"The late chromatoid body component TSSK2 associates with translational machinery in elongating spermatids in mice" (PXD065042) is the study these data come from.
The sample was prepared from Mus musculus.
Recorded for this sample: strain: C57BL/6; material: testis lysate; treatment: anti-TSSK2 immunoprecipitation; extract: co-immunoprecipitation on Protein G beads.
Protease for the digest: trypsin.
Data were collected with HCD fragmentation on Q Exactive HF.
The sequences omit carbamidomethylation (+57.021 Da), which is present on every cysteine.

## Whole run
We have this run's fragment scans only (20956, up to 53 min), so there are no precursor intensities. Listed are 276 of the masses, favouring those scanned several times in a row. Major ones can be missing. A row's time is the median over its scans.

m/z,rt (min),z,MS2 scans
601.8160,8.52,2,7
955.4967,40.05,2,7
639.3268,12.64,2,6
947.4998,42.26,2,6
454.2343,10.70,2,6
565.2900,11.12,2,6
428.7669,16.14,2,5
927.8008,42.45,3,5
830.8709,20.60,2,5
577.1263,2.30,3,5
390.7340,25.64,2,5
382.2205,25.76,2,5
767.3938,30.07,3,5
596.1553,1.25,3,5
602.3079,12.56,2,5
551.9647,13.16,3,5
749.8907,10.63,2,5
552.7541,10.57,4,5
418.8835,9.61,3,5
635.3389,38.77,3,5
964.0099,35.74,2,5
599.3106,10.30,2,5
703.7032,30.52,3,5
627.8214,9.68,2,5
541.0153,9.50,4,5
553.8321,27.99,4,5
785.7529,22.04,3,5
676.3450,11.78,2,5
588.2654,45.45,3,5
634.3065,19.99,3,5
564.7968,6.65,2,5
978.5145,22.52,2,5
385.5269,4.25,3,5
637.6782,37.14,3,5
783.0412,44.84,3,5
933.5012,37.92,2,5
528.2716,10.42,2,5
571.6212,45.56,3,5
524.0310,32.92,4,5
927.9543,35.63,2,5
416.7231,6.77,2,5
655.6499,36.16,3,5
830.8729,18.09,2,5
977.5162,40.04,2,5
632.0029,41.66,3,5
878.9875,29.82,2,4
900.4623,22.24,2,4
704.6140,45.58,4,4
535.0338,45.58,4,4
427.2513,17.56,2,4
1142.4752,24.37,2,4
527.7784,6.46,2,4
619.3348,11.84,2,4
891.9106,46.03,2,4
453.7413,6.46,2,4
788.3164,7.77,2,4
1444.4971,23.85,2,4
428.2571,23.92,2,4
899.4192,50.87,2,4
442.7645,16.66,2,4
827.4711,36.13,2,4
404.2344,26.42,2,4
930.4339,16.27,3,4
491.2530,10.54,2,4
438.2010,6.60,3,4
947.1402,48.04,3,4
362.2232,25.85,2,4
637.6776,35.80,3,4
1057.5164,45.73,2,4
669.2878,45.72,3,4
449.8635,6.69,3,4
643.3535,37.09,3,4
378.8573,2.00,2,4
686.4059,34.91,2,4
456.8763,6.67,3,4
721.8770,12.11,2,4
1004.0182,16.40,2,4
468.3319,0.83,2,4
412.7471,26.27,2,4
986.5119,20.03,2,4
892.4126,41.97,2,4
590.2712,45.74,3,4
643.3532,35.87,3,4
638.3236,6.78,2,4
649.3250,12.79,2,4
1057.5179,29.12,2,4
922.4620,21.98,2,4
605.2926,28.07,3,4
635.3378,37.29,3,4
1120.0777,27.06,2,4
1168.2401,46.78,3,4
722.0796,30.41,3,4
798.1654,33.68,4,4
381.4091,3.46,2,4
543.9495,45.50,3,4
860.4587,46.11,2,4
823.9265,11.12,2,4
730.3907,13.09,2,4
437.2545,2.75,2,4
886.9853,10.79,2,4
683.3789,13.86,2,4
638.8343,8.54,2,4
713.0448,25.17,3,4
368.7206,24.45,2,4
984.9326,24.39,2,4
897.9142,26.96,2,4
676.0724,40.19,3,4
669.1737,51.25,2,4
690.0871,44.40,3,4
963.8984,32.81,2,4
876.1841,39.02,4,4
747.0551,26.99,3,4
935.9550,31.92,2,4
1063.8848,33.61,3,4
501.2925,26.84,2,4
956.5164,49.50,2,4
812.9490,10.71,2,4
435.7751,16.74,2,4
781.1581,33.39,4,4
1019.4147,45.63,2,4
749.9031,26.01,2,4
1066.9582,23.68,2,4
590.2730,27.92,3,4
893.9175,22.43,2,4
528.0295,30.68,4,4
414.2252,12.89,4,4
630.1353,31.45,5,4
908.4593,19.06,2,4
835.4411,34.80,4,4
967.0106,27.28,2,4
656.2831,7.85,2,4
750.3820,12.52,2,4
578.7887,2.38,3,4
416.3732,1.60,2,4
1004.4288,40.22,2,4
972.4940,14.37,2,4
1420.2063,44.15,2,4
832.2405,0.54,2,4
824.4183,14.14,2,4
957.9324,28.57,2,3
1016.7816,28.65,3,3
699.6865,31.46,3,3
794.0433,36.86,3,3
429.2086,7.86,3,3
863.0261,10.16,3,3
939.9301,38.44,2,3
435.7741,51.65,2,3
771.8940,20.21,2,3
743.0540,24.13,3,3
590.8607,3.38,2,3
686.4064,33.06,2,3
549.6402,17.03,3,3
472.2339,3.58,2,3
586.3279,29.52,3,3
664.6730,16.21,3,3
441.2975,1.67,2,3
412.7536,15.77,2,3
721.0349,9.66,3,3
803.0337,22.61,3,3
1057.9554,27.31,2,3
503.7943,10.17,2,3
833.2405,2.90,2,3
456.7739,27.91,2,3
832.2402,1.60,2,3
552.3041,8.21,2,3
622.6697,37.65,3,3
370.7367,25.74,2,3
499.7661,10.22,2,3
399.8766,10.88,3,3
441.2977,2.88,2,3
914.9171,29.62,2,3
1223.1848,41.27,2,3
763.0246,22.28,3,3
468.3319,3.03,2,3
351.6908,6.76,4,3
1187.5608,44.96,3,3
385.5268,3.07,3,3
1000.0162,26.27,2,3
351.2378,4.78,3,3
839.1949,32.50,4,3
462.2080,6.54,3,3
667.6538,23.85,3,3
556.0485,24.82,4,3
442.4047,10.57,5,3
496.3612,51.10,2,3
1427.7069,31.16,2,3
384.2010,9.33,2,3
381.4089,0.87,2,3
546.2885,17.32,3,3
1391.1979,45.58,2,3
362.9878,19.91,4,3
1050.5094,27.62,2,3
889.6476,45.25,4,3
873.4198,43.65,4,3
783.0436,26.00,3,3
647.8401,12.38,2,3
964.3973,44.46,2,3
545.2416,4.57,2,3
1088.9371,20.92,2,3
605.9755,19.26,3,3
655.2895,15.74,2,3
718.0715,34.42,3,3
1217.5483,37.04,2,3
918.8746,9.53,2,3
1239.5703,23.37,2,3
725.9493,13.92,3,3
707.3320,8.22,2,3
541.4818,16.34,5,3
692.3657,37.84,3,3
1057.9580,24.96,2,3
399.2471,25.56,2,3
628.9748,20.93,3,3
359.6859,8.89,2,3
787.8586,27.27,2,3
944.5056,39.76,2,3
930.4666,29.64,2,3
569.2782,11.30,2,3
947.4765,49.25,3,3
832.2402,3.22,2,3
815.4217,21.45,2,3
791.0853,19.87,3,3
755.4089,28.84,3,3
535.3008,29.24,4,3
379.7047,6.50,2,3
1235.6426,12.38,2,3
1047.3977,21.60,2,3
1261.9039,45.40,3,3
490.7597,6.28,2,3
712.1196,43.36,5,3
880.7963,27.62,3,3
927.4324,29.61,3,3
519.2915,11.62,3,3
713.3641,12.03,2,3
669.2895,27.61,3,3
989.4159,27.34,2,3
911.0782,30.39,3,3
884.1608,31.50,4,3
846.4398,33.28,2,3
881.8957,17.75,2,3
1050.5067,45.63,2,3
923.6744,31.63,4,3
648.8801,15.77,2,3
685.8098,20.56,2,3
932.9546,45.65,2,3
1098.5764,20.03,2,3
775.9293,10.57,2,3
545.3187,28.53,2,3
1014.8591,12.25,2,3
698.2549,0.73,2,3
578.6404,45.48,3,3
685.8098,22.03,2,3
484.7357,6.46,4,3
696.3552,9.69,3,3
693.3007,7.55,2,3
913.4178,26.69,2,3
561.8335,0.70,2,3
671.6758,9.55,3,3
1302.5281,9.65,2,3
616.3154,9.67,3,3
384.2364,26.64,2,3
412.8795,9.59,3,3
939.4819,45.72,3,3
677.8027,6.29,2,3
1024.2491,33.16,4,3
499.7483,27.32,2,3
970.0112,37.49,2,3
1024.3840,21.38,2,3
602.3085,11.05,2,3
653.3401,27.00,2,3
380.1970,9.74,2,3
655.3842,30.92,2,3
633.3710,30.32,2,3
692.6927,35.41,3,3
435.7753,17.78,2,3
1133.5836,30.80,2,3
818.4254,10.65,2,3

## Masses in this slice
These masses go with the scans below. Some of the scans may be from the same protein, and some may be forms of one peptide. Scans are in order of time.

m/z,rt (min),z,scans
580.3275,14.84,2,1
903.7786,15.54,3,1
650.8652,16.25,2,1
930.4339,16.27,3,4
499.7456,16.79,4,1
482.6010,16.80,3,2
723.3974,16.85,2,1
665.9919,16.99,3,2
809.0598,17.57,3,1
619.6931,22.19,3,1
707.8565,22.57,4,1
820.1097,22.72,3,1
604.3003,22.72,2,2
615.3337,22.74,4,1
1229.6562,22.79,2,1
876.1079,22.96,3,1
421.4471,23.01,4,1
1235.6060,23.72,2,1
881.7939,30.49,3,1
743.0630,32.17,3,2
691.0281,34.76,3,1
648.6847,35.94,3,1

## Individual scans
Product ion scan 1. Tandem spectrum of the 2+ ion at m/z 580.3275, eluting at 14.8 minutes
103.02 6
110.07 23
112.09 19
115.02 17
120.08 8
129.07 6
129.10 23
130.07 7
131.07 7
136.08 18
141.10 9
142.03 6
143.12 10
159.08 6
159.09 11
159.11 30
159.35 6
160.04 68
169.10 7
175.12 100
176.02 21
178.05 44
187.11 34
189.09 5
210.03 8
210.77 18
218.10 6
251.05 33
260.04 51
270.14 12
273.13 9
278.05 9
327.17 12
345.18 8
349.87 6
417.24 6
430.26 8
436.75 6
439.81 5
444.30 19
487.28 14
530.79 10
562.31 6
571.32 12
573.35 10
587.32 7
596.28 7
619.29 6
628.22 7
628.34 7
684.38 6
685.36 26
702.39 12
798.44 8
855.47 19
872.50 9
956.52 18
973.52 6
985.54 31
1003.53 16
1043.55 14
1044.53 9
Fragment annotation:
- 175.12: y1
- 444.30: y3
- 573.35: y4
- 702.39: y5
- 872.50: y7
- 436.75: y7 2+
- 487.28: y8 2+
- 530.79: y9 2+
- 187.11: b2
- 345.18: b4
- 985.54: b9
- 684.38: y5-H2O
- 685.36: y5-NH3
- 855.47: y7-NH3
- 956.52: y8-NH3
- 1043.55: y9-NH3
- 169.10: b2-H2O
- 270.14: b3-H2O
- 327.17: b4-H2O
- 159.11: a2
- 571.32: precursor-H2O 2+
- 159.08: internal-TG
- 189.09: internal-ST
- 112.09: immonium R-NH3
Call: VSTGLEELRR [0.99]
Protein: Testis-specific serine kinase substrate (Tsks, O54887)

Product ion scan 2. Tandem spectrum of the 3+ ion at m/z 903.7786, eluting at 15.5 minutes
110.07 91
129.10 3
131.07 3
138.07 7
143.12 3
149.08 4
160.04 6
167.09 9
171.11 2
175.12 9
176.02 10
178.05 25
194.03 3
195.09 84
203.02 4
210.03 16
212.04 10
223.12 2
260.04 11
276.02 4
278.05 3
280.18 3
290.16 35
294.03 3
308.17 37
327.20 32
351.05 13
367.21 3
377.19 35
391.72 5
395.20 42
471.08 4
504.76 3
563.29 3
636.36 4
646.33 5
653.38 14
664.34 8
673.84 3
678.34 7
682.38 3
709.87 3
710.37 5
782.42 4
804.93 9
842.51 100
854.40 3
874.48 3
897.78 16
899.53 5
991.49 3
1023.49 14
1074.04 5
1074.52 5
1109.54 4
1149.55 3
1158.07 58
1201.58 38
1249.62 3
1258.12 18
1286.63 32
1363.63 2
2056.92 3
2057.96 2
Fragment annotation:
- 175.12: y1
- 653.38: y5
- 327.20: y5 2+
- 782.42: y6
- 391.72: y6 2+
- 504.76: y8 2+
- 1249.62: y11
- 673.84: y12 2+
- 854.40: y16 2+
- 1023.49: y19 2+
- 1109.54: y21 2+
- 1158.07: y22 2+
- 1201.58: y23 2+
- 1258.12: y24 2+
- 1286.63: y25 2+
- 195.09: b2
- 308.17: b3
- 395.20: b4
- 563.29: b6
- 664.34: b7
- 874.48: b9
- 1363.63: b14
- 2056.92: b21
- 636.36: y5-NH3
- 991.49: y8-NH3
- 1149.55: y22-NH3 2+
- 290.16: b3-H2O
- 377.19: b4-H2O
- 646.33: b7-H2O
- 167.09: a2
- 280.18: a3
- 367.21: a4
- 897.78: precursor-H2O 3+
- 143.12: internal-GL-CO
- 171.11: internal-GL
- 110.07: immonium H
Call: HGLSPATPIQGCSGPPGSPEEPPRQR [0.99]
Protein: Testis-specific serine kinase substrate (Tsks, O54887)

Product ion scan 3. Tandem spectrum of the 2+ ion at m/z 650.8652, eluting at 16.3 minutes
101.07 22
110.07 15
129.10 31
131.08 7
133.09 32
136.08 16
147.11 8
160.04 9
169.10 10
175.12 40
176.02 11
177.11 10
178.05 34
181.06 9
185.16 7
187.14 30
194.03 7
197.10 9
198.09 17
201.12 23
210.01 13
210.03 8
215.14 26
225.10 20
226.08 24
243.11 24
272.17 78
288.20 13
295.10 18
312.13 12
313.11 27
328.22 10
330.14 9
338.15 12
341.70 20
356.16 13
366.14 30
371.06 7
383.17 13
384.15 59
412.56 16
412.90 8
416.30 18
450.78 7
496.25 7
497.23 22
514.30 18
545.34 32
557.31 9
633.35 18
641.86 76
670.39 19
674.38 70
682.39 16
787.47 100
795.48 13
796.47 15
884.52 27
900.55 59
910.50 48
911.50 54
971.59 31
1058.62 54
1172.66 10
Fragment annotation:
- 175.12: y1
- 288.20: y2
- 416.30: y3
- 545.34: y4
- 674.38: y5
- 787.47: y6
- 900.55: y7
- 450.78: y7 2+
- 971.59: y8
- 1058.62: y9
- 1172.66: y10
- 243.11: b2
- 330.14: b3
- 225.10: b2-H2O
- 226.08: b2-NH3
- 312.13: b3-H2O
- 313.11: b3-NH3
- 383.17: b4-H2O
- 384.15: b4-NH3
- 496.25: b5-H2O
- 497.23: b5-NH3
- 101.07: a1
- 641.86: precursor-H2O 2+
Call: QNSALLEEKLR [0.99]
Protein: Testis-specific serine kinase substrate (Tsks, O54887)

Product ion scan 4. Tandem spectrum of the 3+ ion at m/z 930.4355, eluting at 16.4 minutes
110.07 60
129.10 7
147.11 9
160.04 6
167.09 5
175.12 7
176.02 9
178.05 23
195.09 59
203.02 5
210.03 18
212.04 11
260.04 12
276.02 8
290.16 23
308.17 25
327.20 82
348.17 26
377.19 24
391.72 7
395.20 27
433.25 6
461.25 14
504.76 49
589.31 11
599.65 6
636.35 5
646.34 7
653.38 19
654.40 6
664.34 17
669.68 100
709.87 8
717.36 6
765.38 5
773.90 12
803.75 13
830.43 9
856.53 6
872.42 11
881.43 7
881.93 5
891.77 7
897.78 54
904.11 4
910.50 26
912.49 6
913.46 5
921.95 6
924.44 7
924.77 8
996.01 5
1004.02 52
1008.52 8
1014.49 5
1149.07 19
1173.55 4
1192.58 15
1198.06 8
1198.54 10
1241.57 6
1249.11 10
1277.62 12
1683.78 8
Relative to scan 2, the neutral mass is about 79.97 Da heavier. The peaks in common include scan 2's b3, b4, b7, y1, y5, y5 2+, y6 2+ and y8 2+. Shifted by that mass, divided by the ion's charge: that scan's y23 2+ to 1241.57.
Fragment annotation:
- 175.12: y1
- 653.38: y5
- 327.20: y5 2+
- 391.72: y6 2+
- 1008.52: y8
- 504.76: y8 2+
- 1241.57: y23 2+
- 195.09: b2
- 308.17: b3
- 395.20: b4
- 664.34: b7
- 636.35: y5-NH3
- 1014.49: y19-H3PO4 2+
- 1149.07: y22-H3PO4 2+
- 1192.58: y23-H3PO4 2+
- 1249.11: y24-H3PO4 2+
- 1277.62: y25-H3PO4 2+
- 290.16: b3-H2O
- 377.19: b4-H2O
- 646.34: b7-H2O
- 167.09: a2
- 897.78: precursor-H3PO4 3+
- 110.07: immonium H
Call: HGLSPATPIQGCSGPPGS[Phospho]PEEPPRQR [0.75]; HGLSPATPIQGCS[Phospho]GPPGSPEEPPRQR [0.05]
Protein: Testis-specific serine kinase substrate (Tsks, O54887)

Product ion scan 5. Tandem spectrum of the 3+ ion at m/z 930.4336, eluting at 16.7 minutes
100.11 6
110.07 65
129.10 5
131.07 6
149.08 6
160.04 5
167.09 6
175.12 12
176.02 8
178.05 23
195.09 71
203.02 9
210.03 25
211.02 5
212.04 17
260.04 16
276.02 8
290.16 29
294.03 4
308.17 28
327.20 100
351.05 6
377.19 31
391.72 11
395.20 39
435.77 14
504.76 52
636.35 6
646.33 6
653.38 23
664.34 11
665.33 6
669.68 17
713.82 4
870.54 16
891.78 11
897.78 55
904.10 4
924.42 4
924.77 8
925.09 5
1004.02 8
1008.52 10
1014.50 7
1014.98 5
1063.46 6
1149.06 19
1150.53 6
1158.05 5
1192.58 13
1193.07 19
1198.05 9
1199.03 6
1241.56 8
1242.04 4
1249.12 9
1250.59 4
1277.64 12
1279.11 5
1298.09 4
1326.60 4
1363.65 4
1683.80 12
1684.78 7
Relative to scan 2, the neutral mass is about 79.97 Da heavier. Recurring here: that scan's b4, b7, b14, y1, y5, y5 2+, y6 2+ and y8 2+. Moved by the same mass, divided by the ion's charge: scan 2's y12 2+ to 713.82, y19 2+ to 1063.46, y22 2+ to 1198.05, y23 2+ to 1241.56, y24 2+ to 1298.09.
Fragment annotation:
- 175.12: y1
- 653.38: y5
- 327.20: y5 2+
- 391.72: y6 2+
- 1008.52: y8
- 504.76: y8 2+
- 713.82: y12 2+
- 1063.46: y19 2+
- 1198.05: y22 2+
- 1241.56: y23 2+
- 1298.09: y24 2+
- 1326.60: y25 2+
- 195.09: b2
- 308.17: b3
- 395.20: b4
- 664.34: b7
- 1363.65: b14
- 636.35: y5-NH3
- 1014.50: y19-H3PO4 2+
- 1149.06: y22-H3PO4 2+
- 1192.58: y23-H3PO4 2+
- 1249.12: y24-H3PO4 2+
- 1277.64: y25-H3PO4 2+
- 290.16: b3-H2O
- 377.19: b4-H2O
- 646.33: b7-H2O
- 1683.80: b18-H3PO4
- 167.09: a2
- 897.78: precursor-H3PO4 3+
- 924.42: precursor-H2O 3+
- 110.07: immonium H
Call: HGLSPATPIQGCSGPPGS[Phospho]PEEPPRQR [0.85]
Protein: Testis-specific serine kinase substrate (Tsks, O54887)

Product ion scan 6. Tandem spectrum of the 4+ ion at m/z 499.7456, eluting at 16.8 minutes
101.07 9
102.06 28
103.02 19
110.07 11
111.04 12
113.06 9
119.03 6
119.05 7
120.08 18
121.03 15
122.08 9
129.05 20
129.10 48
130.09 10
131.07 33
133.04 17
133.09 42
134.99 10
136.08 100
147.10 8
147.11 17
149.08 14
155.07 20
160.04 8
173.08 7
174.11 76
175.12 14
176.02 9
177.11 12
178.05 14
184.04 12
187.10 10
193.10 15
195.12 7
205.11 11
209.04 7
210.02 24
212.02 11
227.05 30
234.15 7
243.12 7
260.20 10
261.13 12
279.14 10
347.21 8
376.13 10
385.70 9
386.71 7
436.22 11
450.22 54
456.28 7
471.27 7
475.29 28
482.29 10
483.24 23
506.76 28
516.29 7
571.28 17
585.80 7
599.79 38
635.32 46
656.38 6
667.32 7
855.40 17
Fragment annotation:
- 147.11: y1
- 260.20: y2
- 475.29: y4
- 635.32: y5
- 855.40: y7
- 385.70: b6 2+
- 450.22: b7 2+
- 506.76: b8 2+
- 571.28: b9 2+
- 599.79: b10 2+
- 129.10: y1-H2O
- 130.09: y1-NH3
- 376.13: internal-CSQ
- 101.07: immonium Q
- 102.06: immonium E
- 133.04: immonium C(cam)
- 136.08: immonium Y
Call: RRQEAEELEGYCSQLK [0.99]
Protein: Testis-specific serine kinase substrate (Tsks, O54887)

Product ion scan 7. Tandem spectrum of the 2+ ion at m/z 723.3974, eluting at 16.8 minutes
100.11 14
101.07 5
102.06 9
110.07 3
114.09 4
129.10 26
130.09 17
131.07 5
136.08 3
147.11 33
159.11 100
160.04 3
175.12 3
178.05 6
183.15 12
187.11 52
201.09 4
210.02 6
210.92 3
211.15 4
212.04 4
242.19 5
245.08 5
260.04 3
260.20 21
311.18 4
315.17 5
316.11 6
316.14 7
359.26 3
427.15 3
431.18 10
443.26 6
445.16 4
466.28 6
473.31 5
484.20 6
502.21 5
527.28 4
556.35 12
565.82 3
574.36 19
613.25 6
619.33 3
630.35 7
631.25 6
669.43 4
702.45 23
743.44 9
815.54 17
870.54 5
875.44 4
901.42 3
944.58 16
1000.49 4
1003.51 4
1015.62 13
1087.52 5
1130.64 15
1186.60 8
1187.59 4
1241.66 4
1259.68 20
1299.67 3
Fragment annotation:
- 147.11: y1
- 260.20: y2
- 359.26: y3
- 473.31: y4
- 574.36: y5
- 702.45: y6
- 815.54: y7
- 944.58: y8
- 1015.62: y9
- 1130.64: y10
- 565.82: y10 2+
- 1259.68: y11
- 630.35: y11 2+
- 187.11: b2
- 431.18: b4
- 502.21: b5
- 631.25: b6
- 1087.52: b10
- 1186.60: b11
- 1299.67: b12
- 129.10: y1-H2O
- 130.09: y1-NH3
- 242.19: y2-H2O
- 556.35: y5-H2O
- 1241.66: y11-H2O
- 484.20: b5-H2O
- 613.25: b6-H2O
- 159.11: a2
- 201.09: internal-AE
- 245.08: internal-ED
- 315.17: internal-TNV
- 316.11: internal-EDA
- 443.26: internal-KTNV
- 445.16: internal-EDAE
- 102.06: immonium E
Call: SVEDAEIKTNVLK [0.99]
Protein: Testis-specific serine kinase substrate (Tsks, O54887)
Likely interfering peptide: GPRPPNQQQPIEGSDGVEPKETAPLEGDQQQGDERVPPPR (6+, m/z 722.53): y1 175.12, b3 311.18, y4 466.28, b6 619.33, b8 875.44, b9 1003.51

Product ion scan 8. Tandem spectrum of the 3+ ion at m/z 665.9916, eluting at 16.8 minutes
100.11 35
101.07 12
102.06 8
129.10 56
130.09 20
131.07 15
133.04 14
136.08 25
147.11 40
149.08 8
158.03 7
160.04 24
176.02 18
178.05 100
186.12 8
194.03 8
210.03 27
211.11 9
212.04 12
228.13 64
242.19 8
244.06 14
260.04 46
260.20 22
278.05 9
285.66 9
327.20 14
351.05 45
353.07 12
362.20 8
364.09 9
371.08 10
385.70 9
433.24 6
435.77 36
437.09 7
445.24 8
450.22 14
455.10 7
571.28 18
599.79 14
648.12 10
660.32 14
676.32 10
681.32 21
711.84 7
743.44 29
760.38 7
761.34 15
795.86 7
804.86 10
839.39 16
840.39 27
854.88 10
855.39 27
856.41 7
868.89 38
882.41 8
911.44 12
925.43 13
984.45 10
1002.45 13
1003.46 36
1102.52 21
The same neutral mass as scan 6, in a different charge state and at about the same time. Recurring here: scan 6's b6 2+, b7 2+, b9 2+, b10 2+, y1, y2 and y7.
Fragment annotation:
- 147.11: y1
- 260.20: y2
- 855.39: y7
- 984.45: y8
- 285.66: b4 2+
- 385.70: b6 2+
- 450.22: b7 2+
- 571.28: b9 2+
- 599.79: b10 2+
- 681.32: b11 2+
- 761.34: b12 2+
- 804.86: b13 2+
- 868.89: b14 2+
- 925.43: b15 2+
- 129.10: y1-H2O
- 130.09: y1-NH3
- 242.19: y2-H2O
- 882.41: b7-NH3
- 795.86: b13-H2O 2+
- 660.32: precursor-NH3 3+
- 101.07: immonium Q
- 102.06: immonium E
- 133.04: immonium C(cam)
- 136.08: immonium Y
Call: RRQEAEELEGYCSQLK [0.99]
Protein: Testis-specific serine kinase substrate (Tsks, O54887)
Likely interfering peptide: INVYYNEATGGK (2+, m/z 664.83): b2 228.13, b3 327.20, y4 362.20, y5 433.24, y7 676.32, y8 839.39, y9 1002.45

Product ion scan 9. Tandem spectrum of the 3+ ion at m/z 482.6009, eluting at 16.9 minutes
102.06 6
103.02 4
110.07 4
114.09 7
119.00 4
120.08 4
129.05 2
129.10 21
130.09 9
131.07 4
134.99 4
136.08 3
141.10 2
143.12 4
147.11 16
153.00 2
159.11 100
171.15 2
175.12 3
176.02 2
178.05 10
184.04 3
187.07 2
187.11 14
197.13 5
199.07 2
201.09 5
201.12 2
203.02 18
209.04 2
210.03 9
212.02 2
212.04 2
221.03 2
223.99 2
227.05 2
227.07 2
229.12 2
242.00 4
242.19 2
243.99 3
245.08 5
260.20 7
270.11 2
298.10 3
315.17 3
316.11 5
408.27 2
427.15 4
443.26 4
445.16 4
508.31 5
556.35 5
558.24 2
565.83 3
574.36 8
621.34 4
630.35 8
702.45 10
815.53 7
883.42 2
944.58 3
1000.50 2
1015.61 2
Same neutral mass as scan 7, at another charge and at about the same time. Shared peaks include scan 7's y2, y5, y6, y7, y8, y9, y10 2+ and y11 2+.
Fragment annotation:
- 147.11: y1
- 260.20: y2
- 574.36: y5
- 702.45: y6
- 815.53: y7
- 408.27: y7 2+
- 944.58: y8
- 1015.61: y9
- 508.31: y9 2+
- 565.83: y10 2+
- 630.35: y11 2+
- 187.11: b2
- 129.10: y1-H2O
- 130.09: y1-NH3
- 242.19: y2-H2O
- 556.35: y5-H2O
- 621.34: y11-H2O 2+
- 159.11: a2
- 187.07: internal-DA
- 201.09: internal-AE
- 201.12: internal-VE-CO
- 227.07: internal-ED-H2O
- 229.12: internal-VE
- 245.08: internal-ED
- 298.10: internal-EDA-H2O
- 315.17: internal-TNV
- 316.11: internal-EDA
- 443.26: internal-KTNV
- 445.16: internal-EDAE
- 102.06: immonium E
Call: SVEDAEIKTNVLK [0.99]
Protein: Testis-specific serine kinase substrate (Tsks, O54887)

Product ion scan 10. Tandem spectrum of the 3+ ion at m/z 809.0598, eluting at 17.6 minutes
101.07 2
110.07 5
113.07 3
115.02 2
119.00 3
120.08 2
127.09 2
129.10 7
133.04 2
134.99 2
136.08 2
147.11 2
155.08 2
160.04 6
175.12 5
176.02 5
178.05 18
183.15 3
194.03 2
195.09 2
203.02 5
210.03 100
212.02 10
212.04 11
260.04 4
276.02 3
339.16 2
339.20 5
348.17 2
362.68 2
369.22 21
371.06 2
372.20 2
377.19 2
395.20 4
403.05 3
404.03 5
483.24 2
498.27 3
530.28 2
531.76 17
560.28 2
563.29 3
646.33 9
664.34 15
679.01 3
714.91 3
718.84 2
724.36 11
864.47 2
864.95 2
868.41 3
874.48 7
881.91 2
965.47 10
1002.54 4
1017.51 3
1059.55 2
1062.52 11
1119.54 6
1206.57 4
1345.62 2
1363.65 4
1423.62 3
Against scan 2, the neutral mass is about 284.16 Da lighter. Recurring here: scan 2's b2, b4, b6, b7, b9, b14 and y1. Shifted by that mass, divided by the ion's charge: that scan's y5 to 369.22 (y3 here), y6 to 498.27 (y4 here), y8 2+ to 362.68 (y6 2+ here), y11 to 965.47 (y9 here), y12 2+ to 531.76 (y10 2+ here).
Fragment annotation:
- 175.12: y1
- 369.22: y3
- 498.27: y4
- 724.36: y6
- 362.68: y6 2+
- 868.41: y8
- 965.47: y9
- 483.24: y9 2+
- 1062.52: y10
- 531.76: y10 2+
- 1119.54: y11
- 560.28: y11 2+
- 1206.57: y12
- 1423.62: y14
- 195.09: b2
- 395.20: b4
- 563.29: b6
- 664.34: b7
- 874.48: b9
- 1002.54: b10
- 1059.55: b11
- 530.28: b11 2+
- 1363.65: b14
- 377.19: b4-H2O
- 646.33: b7-H2O
- 372.20: b8-H2O 2+
- 1345.62: b14-H2O
- 127.09: internal-GP-CO
- 155.08: internal-GP
- 339.16: internal-SGPP
- 339.20: internal-PIQ
- 101.07: immonium Q
- 110.07: immonium H
- 133.04: immonium C(cam)
Call: HGLSPATPIQGCSGPPGSPEEPPR [0.99]
Protein: Testis-specific serine kinase substrate (Tsks, O54887)

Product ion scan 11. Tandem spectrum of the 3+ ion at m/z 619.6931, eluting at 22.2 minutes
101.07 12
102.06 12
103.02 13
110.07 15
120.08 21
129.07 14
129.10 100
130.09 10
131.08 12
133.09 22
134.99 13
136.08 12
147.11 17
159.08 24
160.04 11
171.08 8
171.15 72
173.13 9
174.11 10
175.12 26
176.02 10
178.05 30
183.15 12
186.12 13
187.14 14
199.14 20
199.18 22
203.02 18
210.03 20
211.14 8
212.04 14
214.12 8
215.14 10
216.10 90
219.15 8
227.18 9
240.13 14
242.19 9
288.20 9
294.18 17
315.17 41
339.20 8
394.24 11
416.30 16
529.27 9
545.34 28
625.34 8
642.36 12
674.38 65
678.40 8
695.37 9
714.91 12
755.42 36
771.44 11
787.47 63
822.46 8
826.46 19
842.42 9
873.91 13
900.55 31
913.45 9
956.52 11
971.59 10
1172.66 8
Fragment annotation:
- 175.12: y1
- 288.20: y2
- 416.30: y3
- 545.34: y4
- 674.38: y5
- 787.47: y6
- 394.24: y6 2+
- 900.55: y7
- 971.59: y8
- 1172.66: y10
- 714.91: y12 2+
- 216.10: b2
- 315.17: b3
- 956.52: b9
- 642.36: y11-NH3 2+
- 101.07: immonium Q
- 102.06: immonium E
Call: TNVLKQNSALLEEKLR with an M+1 precursor [0.99]
Protein: Testis-specific serine kinase substrate (Tsks, O54887)

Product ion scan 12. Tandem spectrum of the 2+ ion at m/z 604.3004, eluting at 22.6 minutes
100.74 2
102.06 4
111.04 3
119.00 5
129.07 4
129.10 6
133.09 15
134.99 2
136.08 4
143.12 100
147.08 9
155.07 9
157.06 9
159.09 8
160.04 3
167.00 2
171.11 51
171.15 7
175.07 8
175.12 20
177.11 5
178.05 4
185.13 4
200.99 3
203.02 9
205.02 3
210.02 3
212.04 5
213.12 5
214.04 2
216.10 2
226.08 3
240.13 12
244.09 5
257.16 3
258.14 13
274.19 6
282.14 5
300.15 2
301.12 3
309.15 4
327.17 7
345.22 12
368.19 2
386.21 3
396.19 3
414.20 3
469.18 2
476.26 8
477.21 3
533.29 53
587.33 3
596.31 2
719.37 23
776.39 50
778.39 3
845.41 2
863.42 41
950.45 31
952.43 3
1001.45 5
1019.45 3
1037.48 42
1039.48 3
Fragment annotation:
- 175.12: y1
- 274.19: y2
- 345.22: y3
- 476.26: y4
- 533.29: y5
- 719.37: y6
- 776.39: y7
- 863.42: y8
- 950.45: y9
- 1037.48: y10
- 171.11: b2
- 258.14: b3
- 257.16: y2-NH3
- 845.41: y8-H2O
- 240.13: b3-H2O
- 327.17: b4-H2O
- 414.20: b5-H2O
- 143.12: a2
- 147.08: internal-SS-CO
- 157.06: internal-SS-H2O
- 175.07: internal-SS
- 159.09: immonium W
Call: GLSSSGWGMAVR [0.99]
Protein: Testis-specific serine kinase substrate (Tsks, O54887)

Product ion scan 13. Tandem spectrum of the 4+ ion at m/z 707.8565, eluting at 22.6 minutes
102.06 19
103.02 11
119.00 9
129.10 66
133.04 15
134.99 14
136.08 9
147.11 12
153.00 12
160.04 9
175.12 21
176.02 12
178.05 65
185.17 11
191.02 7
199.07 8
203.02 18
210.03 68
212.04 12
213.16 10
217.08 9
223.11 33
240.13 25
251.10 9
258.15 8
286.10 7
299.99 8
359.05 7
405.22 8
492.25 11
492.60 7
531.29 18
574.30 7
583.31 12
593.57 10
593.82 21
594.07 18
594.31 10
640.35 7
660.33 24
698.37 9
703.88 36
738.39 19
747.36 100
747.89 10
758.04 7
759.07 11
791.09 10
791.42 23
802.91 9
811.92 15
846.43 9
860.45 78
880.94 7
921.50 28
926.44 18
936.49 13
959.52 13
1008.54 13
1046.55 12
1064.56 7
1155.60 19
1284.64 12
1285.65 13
Fragment annotation:
- 175.12: y1
- 531.29: y4
- 660.33: y5
- 747.36: y6
- 860.45: y7
- 959.52: y8
- 1046.55: y9
- 1064.56: b9
- 583.31: b10 2+
- 703.88: b12 2+
- 811.92: b14 2+
- 574.30: b10-H2O 2+
- 738.39: b13-H2O 2+
- 802.91: b14-H2O 2+
- 926.44: b16-H2O 2+
- 102.06: immonium E
- 133.04: immonium C(cam)
Call: TTRVNQHVQTLQSECSVLSENLER [0.99]
Protein: Testis-specific serine kinase substrate (Tsks, O54887)

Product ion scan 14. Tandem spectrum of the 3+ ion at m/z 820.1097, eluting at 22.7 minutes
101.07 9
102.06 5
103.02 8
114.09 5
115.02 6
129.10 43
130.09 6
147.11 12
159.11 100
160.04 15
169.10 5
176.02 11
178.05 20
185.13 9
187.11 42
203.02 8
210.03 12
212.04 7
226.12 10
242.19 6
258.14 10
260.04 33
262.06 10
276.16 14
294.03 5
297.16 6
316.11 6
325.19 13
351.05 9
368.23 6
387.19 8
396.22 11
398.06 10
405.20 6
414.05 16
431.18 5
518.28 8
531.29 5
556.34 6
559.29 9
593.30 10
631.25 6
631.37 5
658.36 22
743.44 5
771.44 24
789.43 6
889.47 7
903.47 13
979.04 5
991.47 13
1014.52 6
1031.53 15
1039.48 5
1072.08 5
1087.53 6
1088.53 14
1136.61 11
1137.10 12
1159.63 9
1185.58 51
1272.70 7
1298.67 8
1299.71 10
Compared with scan 9, the neutral mass is about 1012.53 Da heavier. Recurring here: scan 9's b2 and y1. Shifted by that mass, divided by the ion's charge: scan 9's y2 to 1272.70 (y11 here), y10 2+ to 1072.08 (y19 2+ here), y11 2+ to 1136.61 (y20 2+ here).
Fragment annotation:
- 147.11: y1
- 276.16: y2
- 405.20: y3
- 518.28: y4
- 631.37: y5
- 789.43: y7
- 903.47: y8
- 1031.53: y9
- 1159.63: y10
- 1272.70: y11
- 979.04: y17 2+
- 1072.08: y19 2+
- 1136.61: y20 2+
- 187.11: b2
- 431.18: b4
- 631.25: b6
- 1087.53: b10
- 129.10: y1-H2O
- 130.09: y1-NH3
- 258.14: y2-H2O
- 387.19: y3-H2O
- 1014.52: y9-NH3
- 169.10: b2-H2O
- 159.11: a2
- 316.11: internal-EDA
- 101.07: immonium Q
- 102.06: immonium E
Call: SVEDAEIKTNVLKQNSALLEEK [0.99]
Protein: Testis-specific serine kinase substrate (Tsks, O54887)

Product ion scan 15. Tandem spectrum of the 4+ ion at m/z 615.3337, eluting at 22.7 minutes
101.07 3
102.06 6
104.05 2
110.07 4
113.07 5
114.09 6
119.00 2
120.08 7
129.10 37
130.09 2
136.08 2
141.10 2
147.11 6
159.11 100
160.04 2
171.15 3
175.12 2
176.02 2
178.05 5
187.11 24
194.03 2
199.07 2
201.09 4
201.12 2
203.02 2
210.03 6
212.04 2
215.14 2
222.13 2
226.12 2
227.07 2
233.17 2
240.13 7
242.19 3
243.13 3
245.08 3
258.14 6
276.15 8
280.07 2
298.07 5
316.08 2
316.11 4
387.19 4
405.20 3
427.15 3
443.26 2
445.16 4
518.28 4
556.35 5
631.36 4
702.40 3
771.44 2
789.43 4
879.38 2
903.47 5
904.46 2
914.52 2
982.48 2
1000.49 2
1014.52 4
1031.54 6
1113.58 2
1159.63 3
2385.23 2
The same neutral mass as scan 14, at another charge and at about the same time. The peaks in common include scan 14's y2, y3, y4, y5, y7, y8, y9 and y10.
Fragment annotation:
- 147.11: y1
- 276.15: y2
- 405.20: y3
- 518.28: y4
- 631.36: y5
- 702.40: y6
- 789.43: y7
- 903.47: y8
- 1031.54: y9
- 1159.63: y10
- 914.52: y16 2+
- 187.11: b2
- 129.10: y1-H2O
- 130.09: y1-NH3
- 258.14: y2-H2O
- 387.19: y3-H2O
- 1014.52: y9-NH3
- 159.11: a2
- 201.09: internal-AE
- 215.14: internal-EI-CO
- 227.07: internal-ED-H2O
- 242.19: internal-IK
- 243.13: internal-EI
- 245.08: internal-ED
- 316.11: internal-EDA
- 443.26: internal-KTNV
- 445.16: internal-EDAE
- 101.07: immonium Q
- 102.06: immonium E
Call: SVEDAEIKTNVLKQNSALLEEK [0.99]
Protein: Testis-specific serine kinase substrate (Tsks, O54887)

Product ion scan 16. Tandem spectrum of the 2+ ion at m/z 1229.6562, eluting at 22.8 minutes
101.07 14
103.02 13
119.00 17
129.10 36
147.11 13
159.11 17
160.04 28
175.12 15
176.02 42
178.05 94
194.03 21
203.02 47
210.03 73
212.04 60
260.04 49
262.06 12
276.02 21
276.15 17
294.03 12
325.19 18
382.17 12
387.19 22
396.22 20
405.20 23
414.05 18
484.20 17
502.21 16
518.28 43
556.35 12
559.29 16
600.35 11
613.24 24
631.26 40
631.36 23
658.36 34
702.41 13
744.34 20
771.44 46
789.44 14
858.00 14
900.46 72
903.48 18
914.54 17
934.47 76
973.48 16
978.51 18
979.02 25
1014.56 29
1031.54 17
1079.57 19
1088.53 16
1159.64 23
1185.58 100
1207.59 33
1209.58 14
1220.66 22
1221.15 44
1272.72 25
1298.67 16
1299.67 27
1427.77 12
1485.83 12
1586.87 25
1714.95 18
Same neutral mass as scan 15, at another charge and at about the same time. Shared peaks include that scan's y4, y5, y6, y7, y8, y9, y10 and y16 2+.
Fragment annotation:
- 147.11: y1
- 276.15: y2
- 405.20: y3
- 518.28: y4
- 631.36: y5
- 702.41: y6
- 789.44: y7
- 903.48: y8
- 1031.54: y9
- 1159.64: y10
- 1272.72: y11
- 1485.83: y13
- 1586.87: y14
- 1714.95: y15
- 858.00: y15 2+
- 914.54: y16 2+
- 1014.56: y18 2+
- 502.21: b5
- 631.26: b6
- 744.34: b7
- 973.48: b9
- 1299.67: b12
- 1427.77: b13
- 129.10: y1-H2O
- 387.19: y3-H2O
- 484.20: b5-H2O
- 613.24: b6-H2O
- 159.11: a2
- 1220.66: precursor-H2O 2+
- 1221.15: precursor-NH3 2+
- 101.07: immonium Q
Call: SVEDAEIKTNVLKQNSALLEEK [0.99]
Protein: Testis-specific serine kinase substrate (Tsks, O54887)

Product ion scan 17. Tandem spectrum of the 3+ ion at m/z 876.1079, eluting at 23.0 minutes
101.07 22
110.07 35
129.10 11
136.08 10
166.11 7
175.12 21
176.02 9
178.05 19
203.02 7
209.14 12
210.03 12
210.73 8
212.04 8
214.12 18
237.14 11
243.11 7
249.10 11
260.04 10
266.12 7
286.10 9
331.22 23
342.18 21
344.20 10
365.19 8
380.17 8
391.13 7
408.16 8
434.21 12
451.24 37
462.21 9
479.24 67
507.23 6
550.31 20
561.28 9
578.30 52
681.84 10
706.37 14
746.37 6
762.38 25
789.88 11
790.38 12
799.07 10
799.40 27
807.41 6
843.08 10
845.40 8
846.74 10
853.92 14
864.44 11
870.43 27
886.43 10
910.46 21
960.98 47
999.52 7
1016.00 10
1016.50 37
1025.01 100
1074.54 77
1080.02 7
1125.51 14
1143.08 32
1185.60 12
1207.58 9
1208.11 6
Fragment annotation:
- 175.12: y1
- 331.22: y2
- 166.11: y2 2+
- 344.20: y5 2+
- 681.84: y11 2+
- 746.37: y12 2+
- 789.88: y13 2+
- 853.92: y14 2+
- 910.46: y15 2+
- 960.98: y16 2+
- 1025.01: y17 2+
- 1074.54: y18 2+
- 1143.08: y19 2+
- 762.38: y19 3+
- 843.08: y21 3+
- 214.12: b2
- 342.18: b3
- 479.24: b4
- 578.30: b5
- 706.37: b6
- 807.41: b7
- 886.43: y7-NH3
- 999.52: y8-NH3
- 845.40: y14-NH3 2+
- 1016.00: y17-H2O 2+
- 1016.50: y17-NH3 2+
- 462.21: b4-NH3
- 561.28: b5-NH3
- 790.38: b7-NH3
- 451.24: a4
- 550.31: a5
- 870.43: precursor-NH3 3+
- 243.11: internal-NQ
- 266.12: internal-QH
- 365.19: internal-QHV
- 380.17: internal-NQH
- 101.07: immonium Q
- 110.07: immonium H
Call: VNQHVQTLQSECSVLSENLERR [0.99]
Protein: Testis-specific serine kinase substrate (Tsks, O54887)

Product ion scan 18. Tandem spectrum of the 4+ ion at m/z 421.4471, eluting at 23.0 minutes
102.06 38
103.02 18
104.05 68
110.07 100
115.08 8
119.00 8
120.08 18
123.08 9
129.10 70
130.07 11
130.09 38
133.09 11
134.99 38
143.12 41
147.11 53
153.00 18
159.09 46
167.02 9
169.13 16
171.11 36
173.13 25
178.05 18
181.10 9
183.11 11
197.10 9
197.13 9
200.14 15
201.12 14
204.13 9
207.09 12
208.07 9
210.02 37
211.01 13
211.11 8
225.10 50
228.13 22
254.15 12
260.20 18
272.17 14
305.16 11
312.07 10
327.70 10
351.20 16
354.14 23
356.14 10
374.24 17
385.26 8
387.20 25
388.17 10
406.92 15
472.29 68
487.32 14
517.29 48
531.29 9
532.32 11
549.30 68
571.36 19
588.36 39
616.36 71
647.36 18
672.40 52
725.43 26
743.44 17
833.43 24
Fragment annotation:
- 147.11: y1
- 260.20: y2
- 374.24: y3
- 487.32: y4
- 647.36: y5
- 833.43: y6
- 356.14: b3
- 129.10: y1-H2O
- 130.09: y1-NH3
- 354.14: internal-SHE
- 388.17: internal-CLN
- 102.06: immonium E
- 104.05: immonium M
- 110.07: immonium H
- 159.09: immonium W
Call: MSHEPMHWCLNLK [0.99]
Protein: Testis-specific serine kinase substrate (Tsks, O54887)

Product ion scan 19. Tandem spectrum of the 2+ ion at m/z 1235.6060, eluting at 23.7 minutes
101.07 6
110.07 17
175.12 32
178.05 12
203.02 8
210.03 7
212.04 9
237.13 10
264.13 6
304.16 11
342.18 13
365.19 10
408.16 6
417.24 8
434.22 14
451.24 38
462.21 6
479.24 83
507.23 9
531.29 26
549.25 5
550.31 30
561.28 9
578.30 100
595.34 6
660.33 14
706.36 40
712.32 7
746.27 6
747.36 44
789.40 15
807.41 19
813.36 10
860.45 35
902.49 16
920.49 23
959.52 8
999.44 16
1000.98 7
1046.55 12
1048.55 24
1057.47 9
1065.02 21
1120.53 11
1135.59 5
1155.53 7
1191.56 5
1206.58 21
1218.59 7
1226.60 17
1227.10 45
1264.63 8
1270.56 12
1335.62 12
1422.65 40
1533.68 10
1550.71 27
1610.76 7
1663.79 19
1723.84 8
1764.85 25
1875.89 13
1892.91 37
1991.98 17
Against scan 17, the neutral mass is about 156.10 Da lighter. Shared peaks include that scan's b3, b4, b5, b6, b7 and y1. Shifted by that mass, divided by the ion's charge: that scan's y19 2+ to 1065.02 (y18 2+ here).
Fragment annotation:
- 175.12: y1
- 304.16: y2
- 417.24: y3
- 531.29: y4
- 660.33: y5
- 747.36: y6
- 860.45: y7
- 959.52: y8
- 1046.55: y9
- 1206.58: y10
- 1335.62: y11
- 1422.65: y12
- 1550.71: y13
- 1663.79: y14
- 1764.85: y15
- 1892.91: y16
- 1991.98: y17
- 1065.02: y18 2+
- 342.18: b3
- 479.24: b4
- 578.30: b5
- 706.36: b6
- 807.41: b7
- 920.49: b8
- 1048.55: b9
- 1135.59: b10
- 1264.63: b11
- 1610.76: b14
- 1723.84: b15
- 1533.68: y13-NH3
- 1875.89: y16-NH3
- 1120.53: y19-NH3 2+
- 462.21: b4-NH3
- 561.28: b5-NH3
- 789.40: b7-H2O
- 902.49: b8-H2O
- 451.24: a4
- 550.31: a5
- 1226.60: precursor-H2O 2+
- 1227.10: precursor-NH3 2+
- 237.13: internal-HV
- 365.19: internal-QHV
- 101.07: immonium Q
- 110.07: immonium H
Call: VNQHVQTLQSECSVLSENLER [0.99]
Protein: Testis-specific serine kinase substrate (Tsks, O54887)

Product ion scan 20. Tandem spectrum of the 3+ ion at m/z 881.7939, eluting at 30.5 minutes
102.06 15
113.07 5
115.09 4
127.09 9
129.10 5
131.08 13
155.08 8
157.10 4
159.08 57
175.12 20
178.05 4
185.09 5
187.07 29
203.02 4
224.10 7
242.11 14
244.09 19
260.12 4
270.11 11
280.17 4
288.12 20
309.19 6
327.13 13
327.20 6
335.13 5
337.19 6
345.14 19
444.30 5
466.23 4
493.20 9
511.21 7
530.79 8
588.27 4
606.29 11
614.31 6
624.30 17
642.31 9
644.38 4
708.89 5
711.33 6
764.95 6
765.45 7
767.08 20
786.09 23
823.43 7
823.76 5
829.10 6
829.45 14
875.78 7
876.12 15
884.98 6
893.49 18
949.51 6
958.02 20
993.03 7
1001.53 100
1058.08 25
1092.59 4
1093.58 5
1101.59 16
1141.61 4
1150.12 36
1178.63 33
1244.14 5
Compared with scan 1, this peptide measures about 1483.72 Da heavier. The peaks in common include scan 1's y1, y3 and y9 2+. Moved by the same mass, divided by the ion's charge: scan 1's y7 2+ to 1178.63 (y21 2+ here).
Fragment annotation:
- 175.12: y1
- 444.30: y3
- 530.79: y9 2+
- 644.38: y11 2+
- 764.95: y13 2+
- 893.49: y15 2+
- 958.02: y16 2+
- 1001.53: y17 2+
- 1058.08: y18 2+
- 1101.59: y19 2+
- 1150.12: y20 2+
- 1178.63: y21 2+
- 786.09: y21 3+
- 829.10: y22 3+
- 159.08: b2
- 288.12: b3
- 345.14: b4
- 642.31: b7
- 884.98: y15-NH3 2+
- 993.03: y17-NH3 2+
- 1092.59: y19-H2O 2+
- 1141.61: y20-NH3 2+
- 270.11: b3-H2O
- 327.13: b4-H2O
- 511.21: b6-H2O
- 624.30: b7-H2O
- 711.33: b8-H2O
- 131.08: a2
- 260.12: a3
- 875.78: precursor-H2O 3+
- 876.12: precursor-NH3 3+
- 127.09: internal-GP-CO
- 155.08: internal-GP
- 157.10: internal-PS-CO
- 185.09: internal-PS
- 187.07: internal-GE
- 224.10: internal-GPS-H2O
- 242.11: internal-GPS
- 244.09: internal-GEG
- 102.06: immonium E
- 765.45: y13 2+ iso1
Call: TGEGPSLSEQELQKVSTGLEELRR [0.99]
Protein: Testis-specific serine kinase substrate (Tsks, O54887)

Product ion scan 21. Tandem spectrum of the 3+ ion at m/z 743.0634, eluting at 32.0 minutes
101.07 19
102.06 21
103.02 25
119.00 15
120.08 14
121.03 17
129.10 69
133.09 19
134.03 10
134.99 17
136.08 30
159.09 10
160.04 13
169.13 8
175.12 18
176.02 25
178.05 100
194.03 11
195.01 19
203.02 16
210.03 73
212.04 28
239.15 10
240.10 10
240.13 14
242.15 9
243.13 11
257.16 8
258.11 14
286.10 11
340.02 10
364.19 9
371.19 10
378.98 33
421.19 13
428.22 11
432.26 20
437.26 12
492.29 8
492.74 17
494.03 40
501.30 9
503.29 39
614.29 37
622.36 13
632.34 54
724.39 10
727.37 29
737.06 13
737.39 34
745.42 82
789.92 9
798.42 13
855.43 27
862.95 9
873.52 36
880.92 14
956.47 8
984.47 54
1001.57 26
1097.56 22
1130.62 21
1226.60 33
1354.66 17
Fragment annotation:
- 175.12: y1
- 432.26: y4
- 503.29: y5
- 632.34: y6
- 745.42: y7
- 873.52: y8
- 437.26: y8 2+
- 1001.57: y9
- 1130.62: y10
- 622.36: y11 2+
- 614.29: b5
- 727.37: b6
- 364.19: b6 2+
- 855.43: b7
- 428.22: b7 2+
- 984.47: b8
- 492.74: b8 2+
- 1097.56: b9
- 1226.60: b10
- 1354.66: b11
- 798.42: b13 2+
- 862.95: b14 2+
- 492.29: y9-H2O 2+
- 789.92: b13-NH3 2+
- 737.06: precursor-H2O 3+
- 737.39: precursor-NH3 3+
- 240.10: internal-QE-H2O
- 242.15: internal-LQ
- 243.13: internal-EL
- 257.16: internal-QK
- 258.11: internal-QE
- 371.19: internal-ELQ
- 101.07: immonium Q
- 102.06: immonium E
Call: RQEAELQELEQKLEAGLSR [0.99]
Protein: Testis-specific serine kinase substrate (Tsks, O54887)

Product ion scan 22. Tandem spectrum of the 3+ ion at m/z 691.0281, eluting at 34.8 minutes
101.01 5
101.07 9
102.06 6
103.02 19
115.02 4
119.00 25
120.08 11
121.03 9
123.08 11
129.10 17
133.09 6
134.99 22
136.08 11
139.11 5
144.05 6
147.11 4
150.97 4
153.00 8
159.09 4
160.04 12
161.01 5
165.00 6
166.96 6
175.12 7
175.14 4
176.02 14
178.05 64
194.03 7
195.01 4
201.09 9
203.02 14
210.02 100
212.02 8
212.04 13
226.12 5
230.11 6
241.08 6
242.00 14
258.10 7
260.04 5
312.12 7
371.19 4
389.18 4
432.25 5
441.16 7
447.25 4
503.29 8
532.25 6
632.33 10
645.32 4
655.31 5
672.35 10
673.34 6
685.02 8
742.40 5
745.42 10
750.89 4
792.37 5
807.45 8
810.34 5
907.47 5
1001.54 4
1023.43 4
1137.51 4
Relative to scan 21, the neutral mass is about 156.11 Da lighter. Recurring here: scan 21's y1, y4, y5, y6 and y7.
Fragment annotation:
- 175.12: y1
- 432.25: y4
- 503.29: y5
- 632.33: y6
- 745.42: y7
- 750.89: y13 2+
- 807.45: y14 2+
- 907.47: y16 2+
- 258.10: b2
- 742.40: y13-NH3 2+
- 241.08: b2-NH3
- 312.12: b3-NH3
- 441.16: b4-NH3
- 810.34: b7-H2O
- 655.31: b11-NH3 2+
- 101.07: a1
- 230.11: a2
- 685.02: precursor-H2O 3+
- 102.06: immonium E
Call: QEAELQELEQKLEAGLSR [0.90]
Protein: Testis-specific serine kinase substrate (Tsks, O54887)

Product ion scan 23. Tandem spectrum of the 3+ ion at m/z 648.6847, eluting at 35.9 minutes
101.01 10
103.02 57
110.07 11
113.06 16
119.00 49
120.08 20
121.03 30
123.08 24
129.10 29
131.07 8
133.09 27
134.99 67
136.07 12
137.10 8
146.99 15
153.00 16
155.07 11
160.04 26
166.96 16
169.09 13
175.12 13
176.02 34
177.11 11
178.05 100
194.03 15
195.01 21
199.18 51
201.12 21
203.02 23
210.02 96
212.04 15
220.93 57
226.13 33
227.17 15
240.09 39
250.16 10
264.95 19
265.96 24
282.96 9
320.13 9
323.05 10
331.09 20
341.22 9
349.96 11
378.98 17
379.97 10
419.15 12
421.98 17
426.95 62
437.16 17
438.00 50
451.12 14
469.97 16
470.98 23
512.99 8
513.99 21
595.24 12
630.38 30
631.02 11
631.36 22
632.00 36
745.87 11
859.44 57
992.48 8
Fragment annotation:
- 175.12: y1
- 992.48: y8
- 745.87: y13 2+
- 859.44: y16 2+
- 227.17: b2
- 341.22: b4
- 199.18: a2
- 120.08: immonium F
Call: LLGGLGGRLDGFLGQWER [0.90]
Protein: Testis-specific serine kinase substrate (Tsks, O54887)

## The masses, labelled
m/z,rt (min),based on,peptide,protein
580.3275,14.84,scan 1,VSTGLEELRR,Tsks
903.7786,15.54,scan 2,HGLSPATPIQGCSGPPGSPEEPPRQR,Tsks
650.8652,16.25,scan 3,QNSALLEEKLR,Tsks
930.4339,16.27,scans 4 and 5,HGLSPATPIQGCSGPPGS[Phospho]PEEPPRQR,Tsks
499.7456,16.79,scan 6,RRQEAEELEGYCSQLK,Tsks
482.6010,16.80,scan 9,SVEDAEIKTNVLK,Tsks
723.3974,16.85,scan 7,SVEDAEIKTNVLK,Tsks
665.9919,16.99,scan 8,RRQEAEELEGYCSQLK,Tsks
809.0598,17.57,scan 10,HGLSPATPIQGCSGPPGSPEEPPR,Tsks
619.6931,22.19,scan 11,TNVLKQNSALLEEKLR with an M+1 precursor,Tsks
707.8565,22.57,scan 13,TTRVNQHVQTLQSECSVLSENLER,Tsks
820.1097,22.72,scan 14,SVEDAEIKTNVLKQNSALLEEK,Tsks
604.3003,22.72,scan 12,GLSSSGWGMAVR,Tsks
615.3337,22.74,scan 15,SVEDAEIKTNVLKQNSALLEEK,Tsks
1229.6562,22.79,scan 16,SVEDAEIKTNVLKQNSALLEEK,Tsks
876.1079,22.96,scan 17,VNQHVQTLQSECSVLSENLERR,Tsks
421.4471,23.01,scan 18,MSHEPMHWCLNLK,Tsks
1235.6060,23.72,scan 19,VNQHVQTLQSECSVLSENLER,Tsks
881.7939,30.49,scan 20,TGEGPSLSEQELQKVSTGLEELRR,Tsks
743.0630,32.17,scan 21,RQEAELQELEQKLEAGLSR,Tsks
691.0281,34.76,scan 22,QEAELQELEQKLEAGLSR,Tsks
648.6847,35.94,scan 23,LLGGLGGRLDGFLGQWER,Tsks

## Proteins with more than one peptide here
- Scans 1, 2, 3, 4, 5, 6, 7, 8, 9, 10, 11, 12, 13, 14, 15, 16, 17, 18, 19, 20, 21, 22 and 23: 17 peptides of Testis-specific serine kinase substrate (Tsks, O54887). These scans cover residues 62-74, 152-191, 209-232, 245-325 and 347-364 of its 585 residues.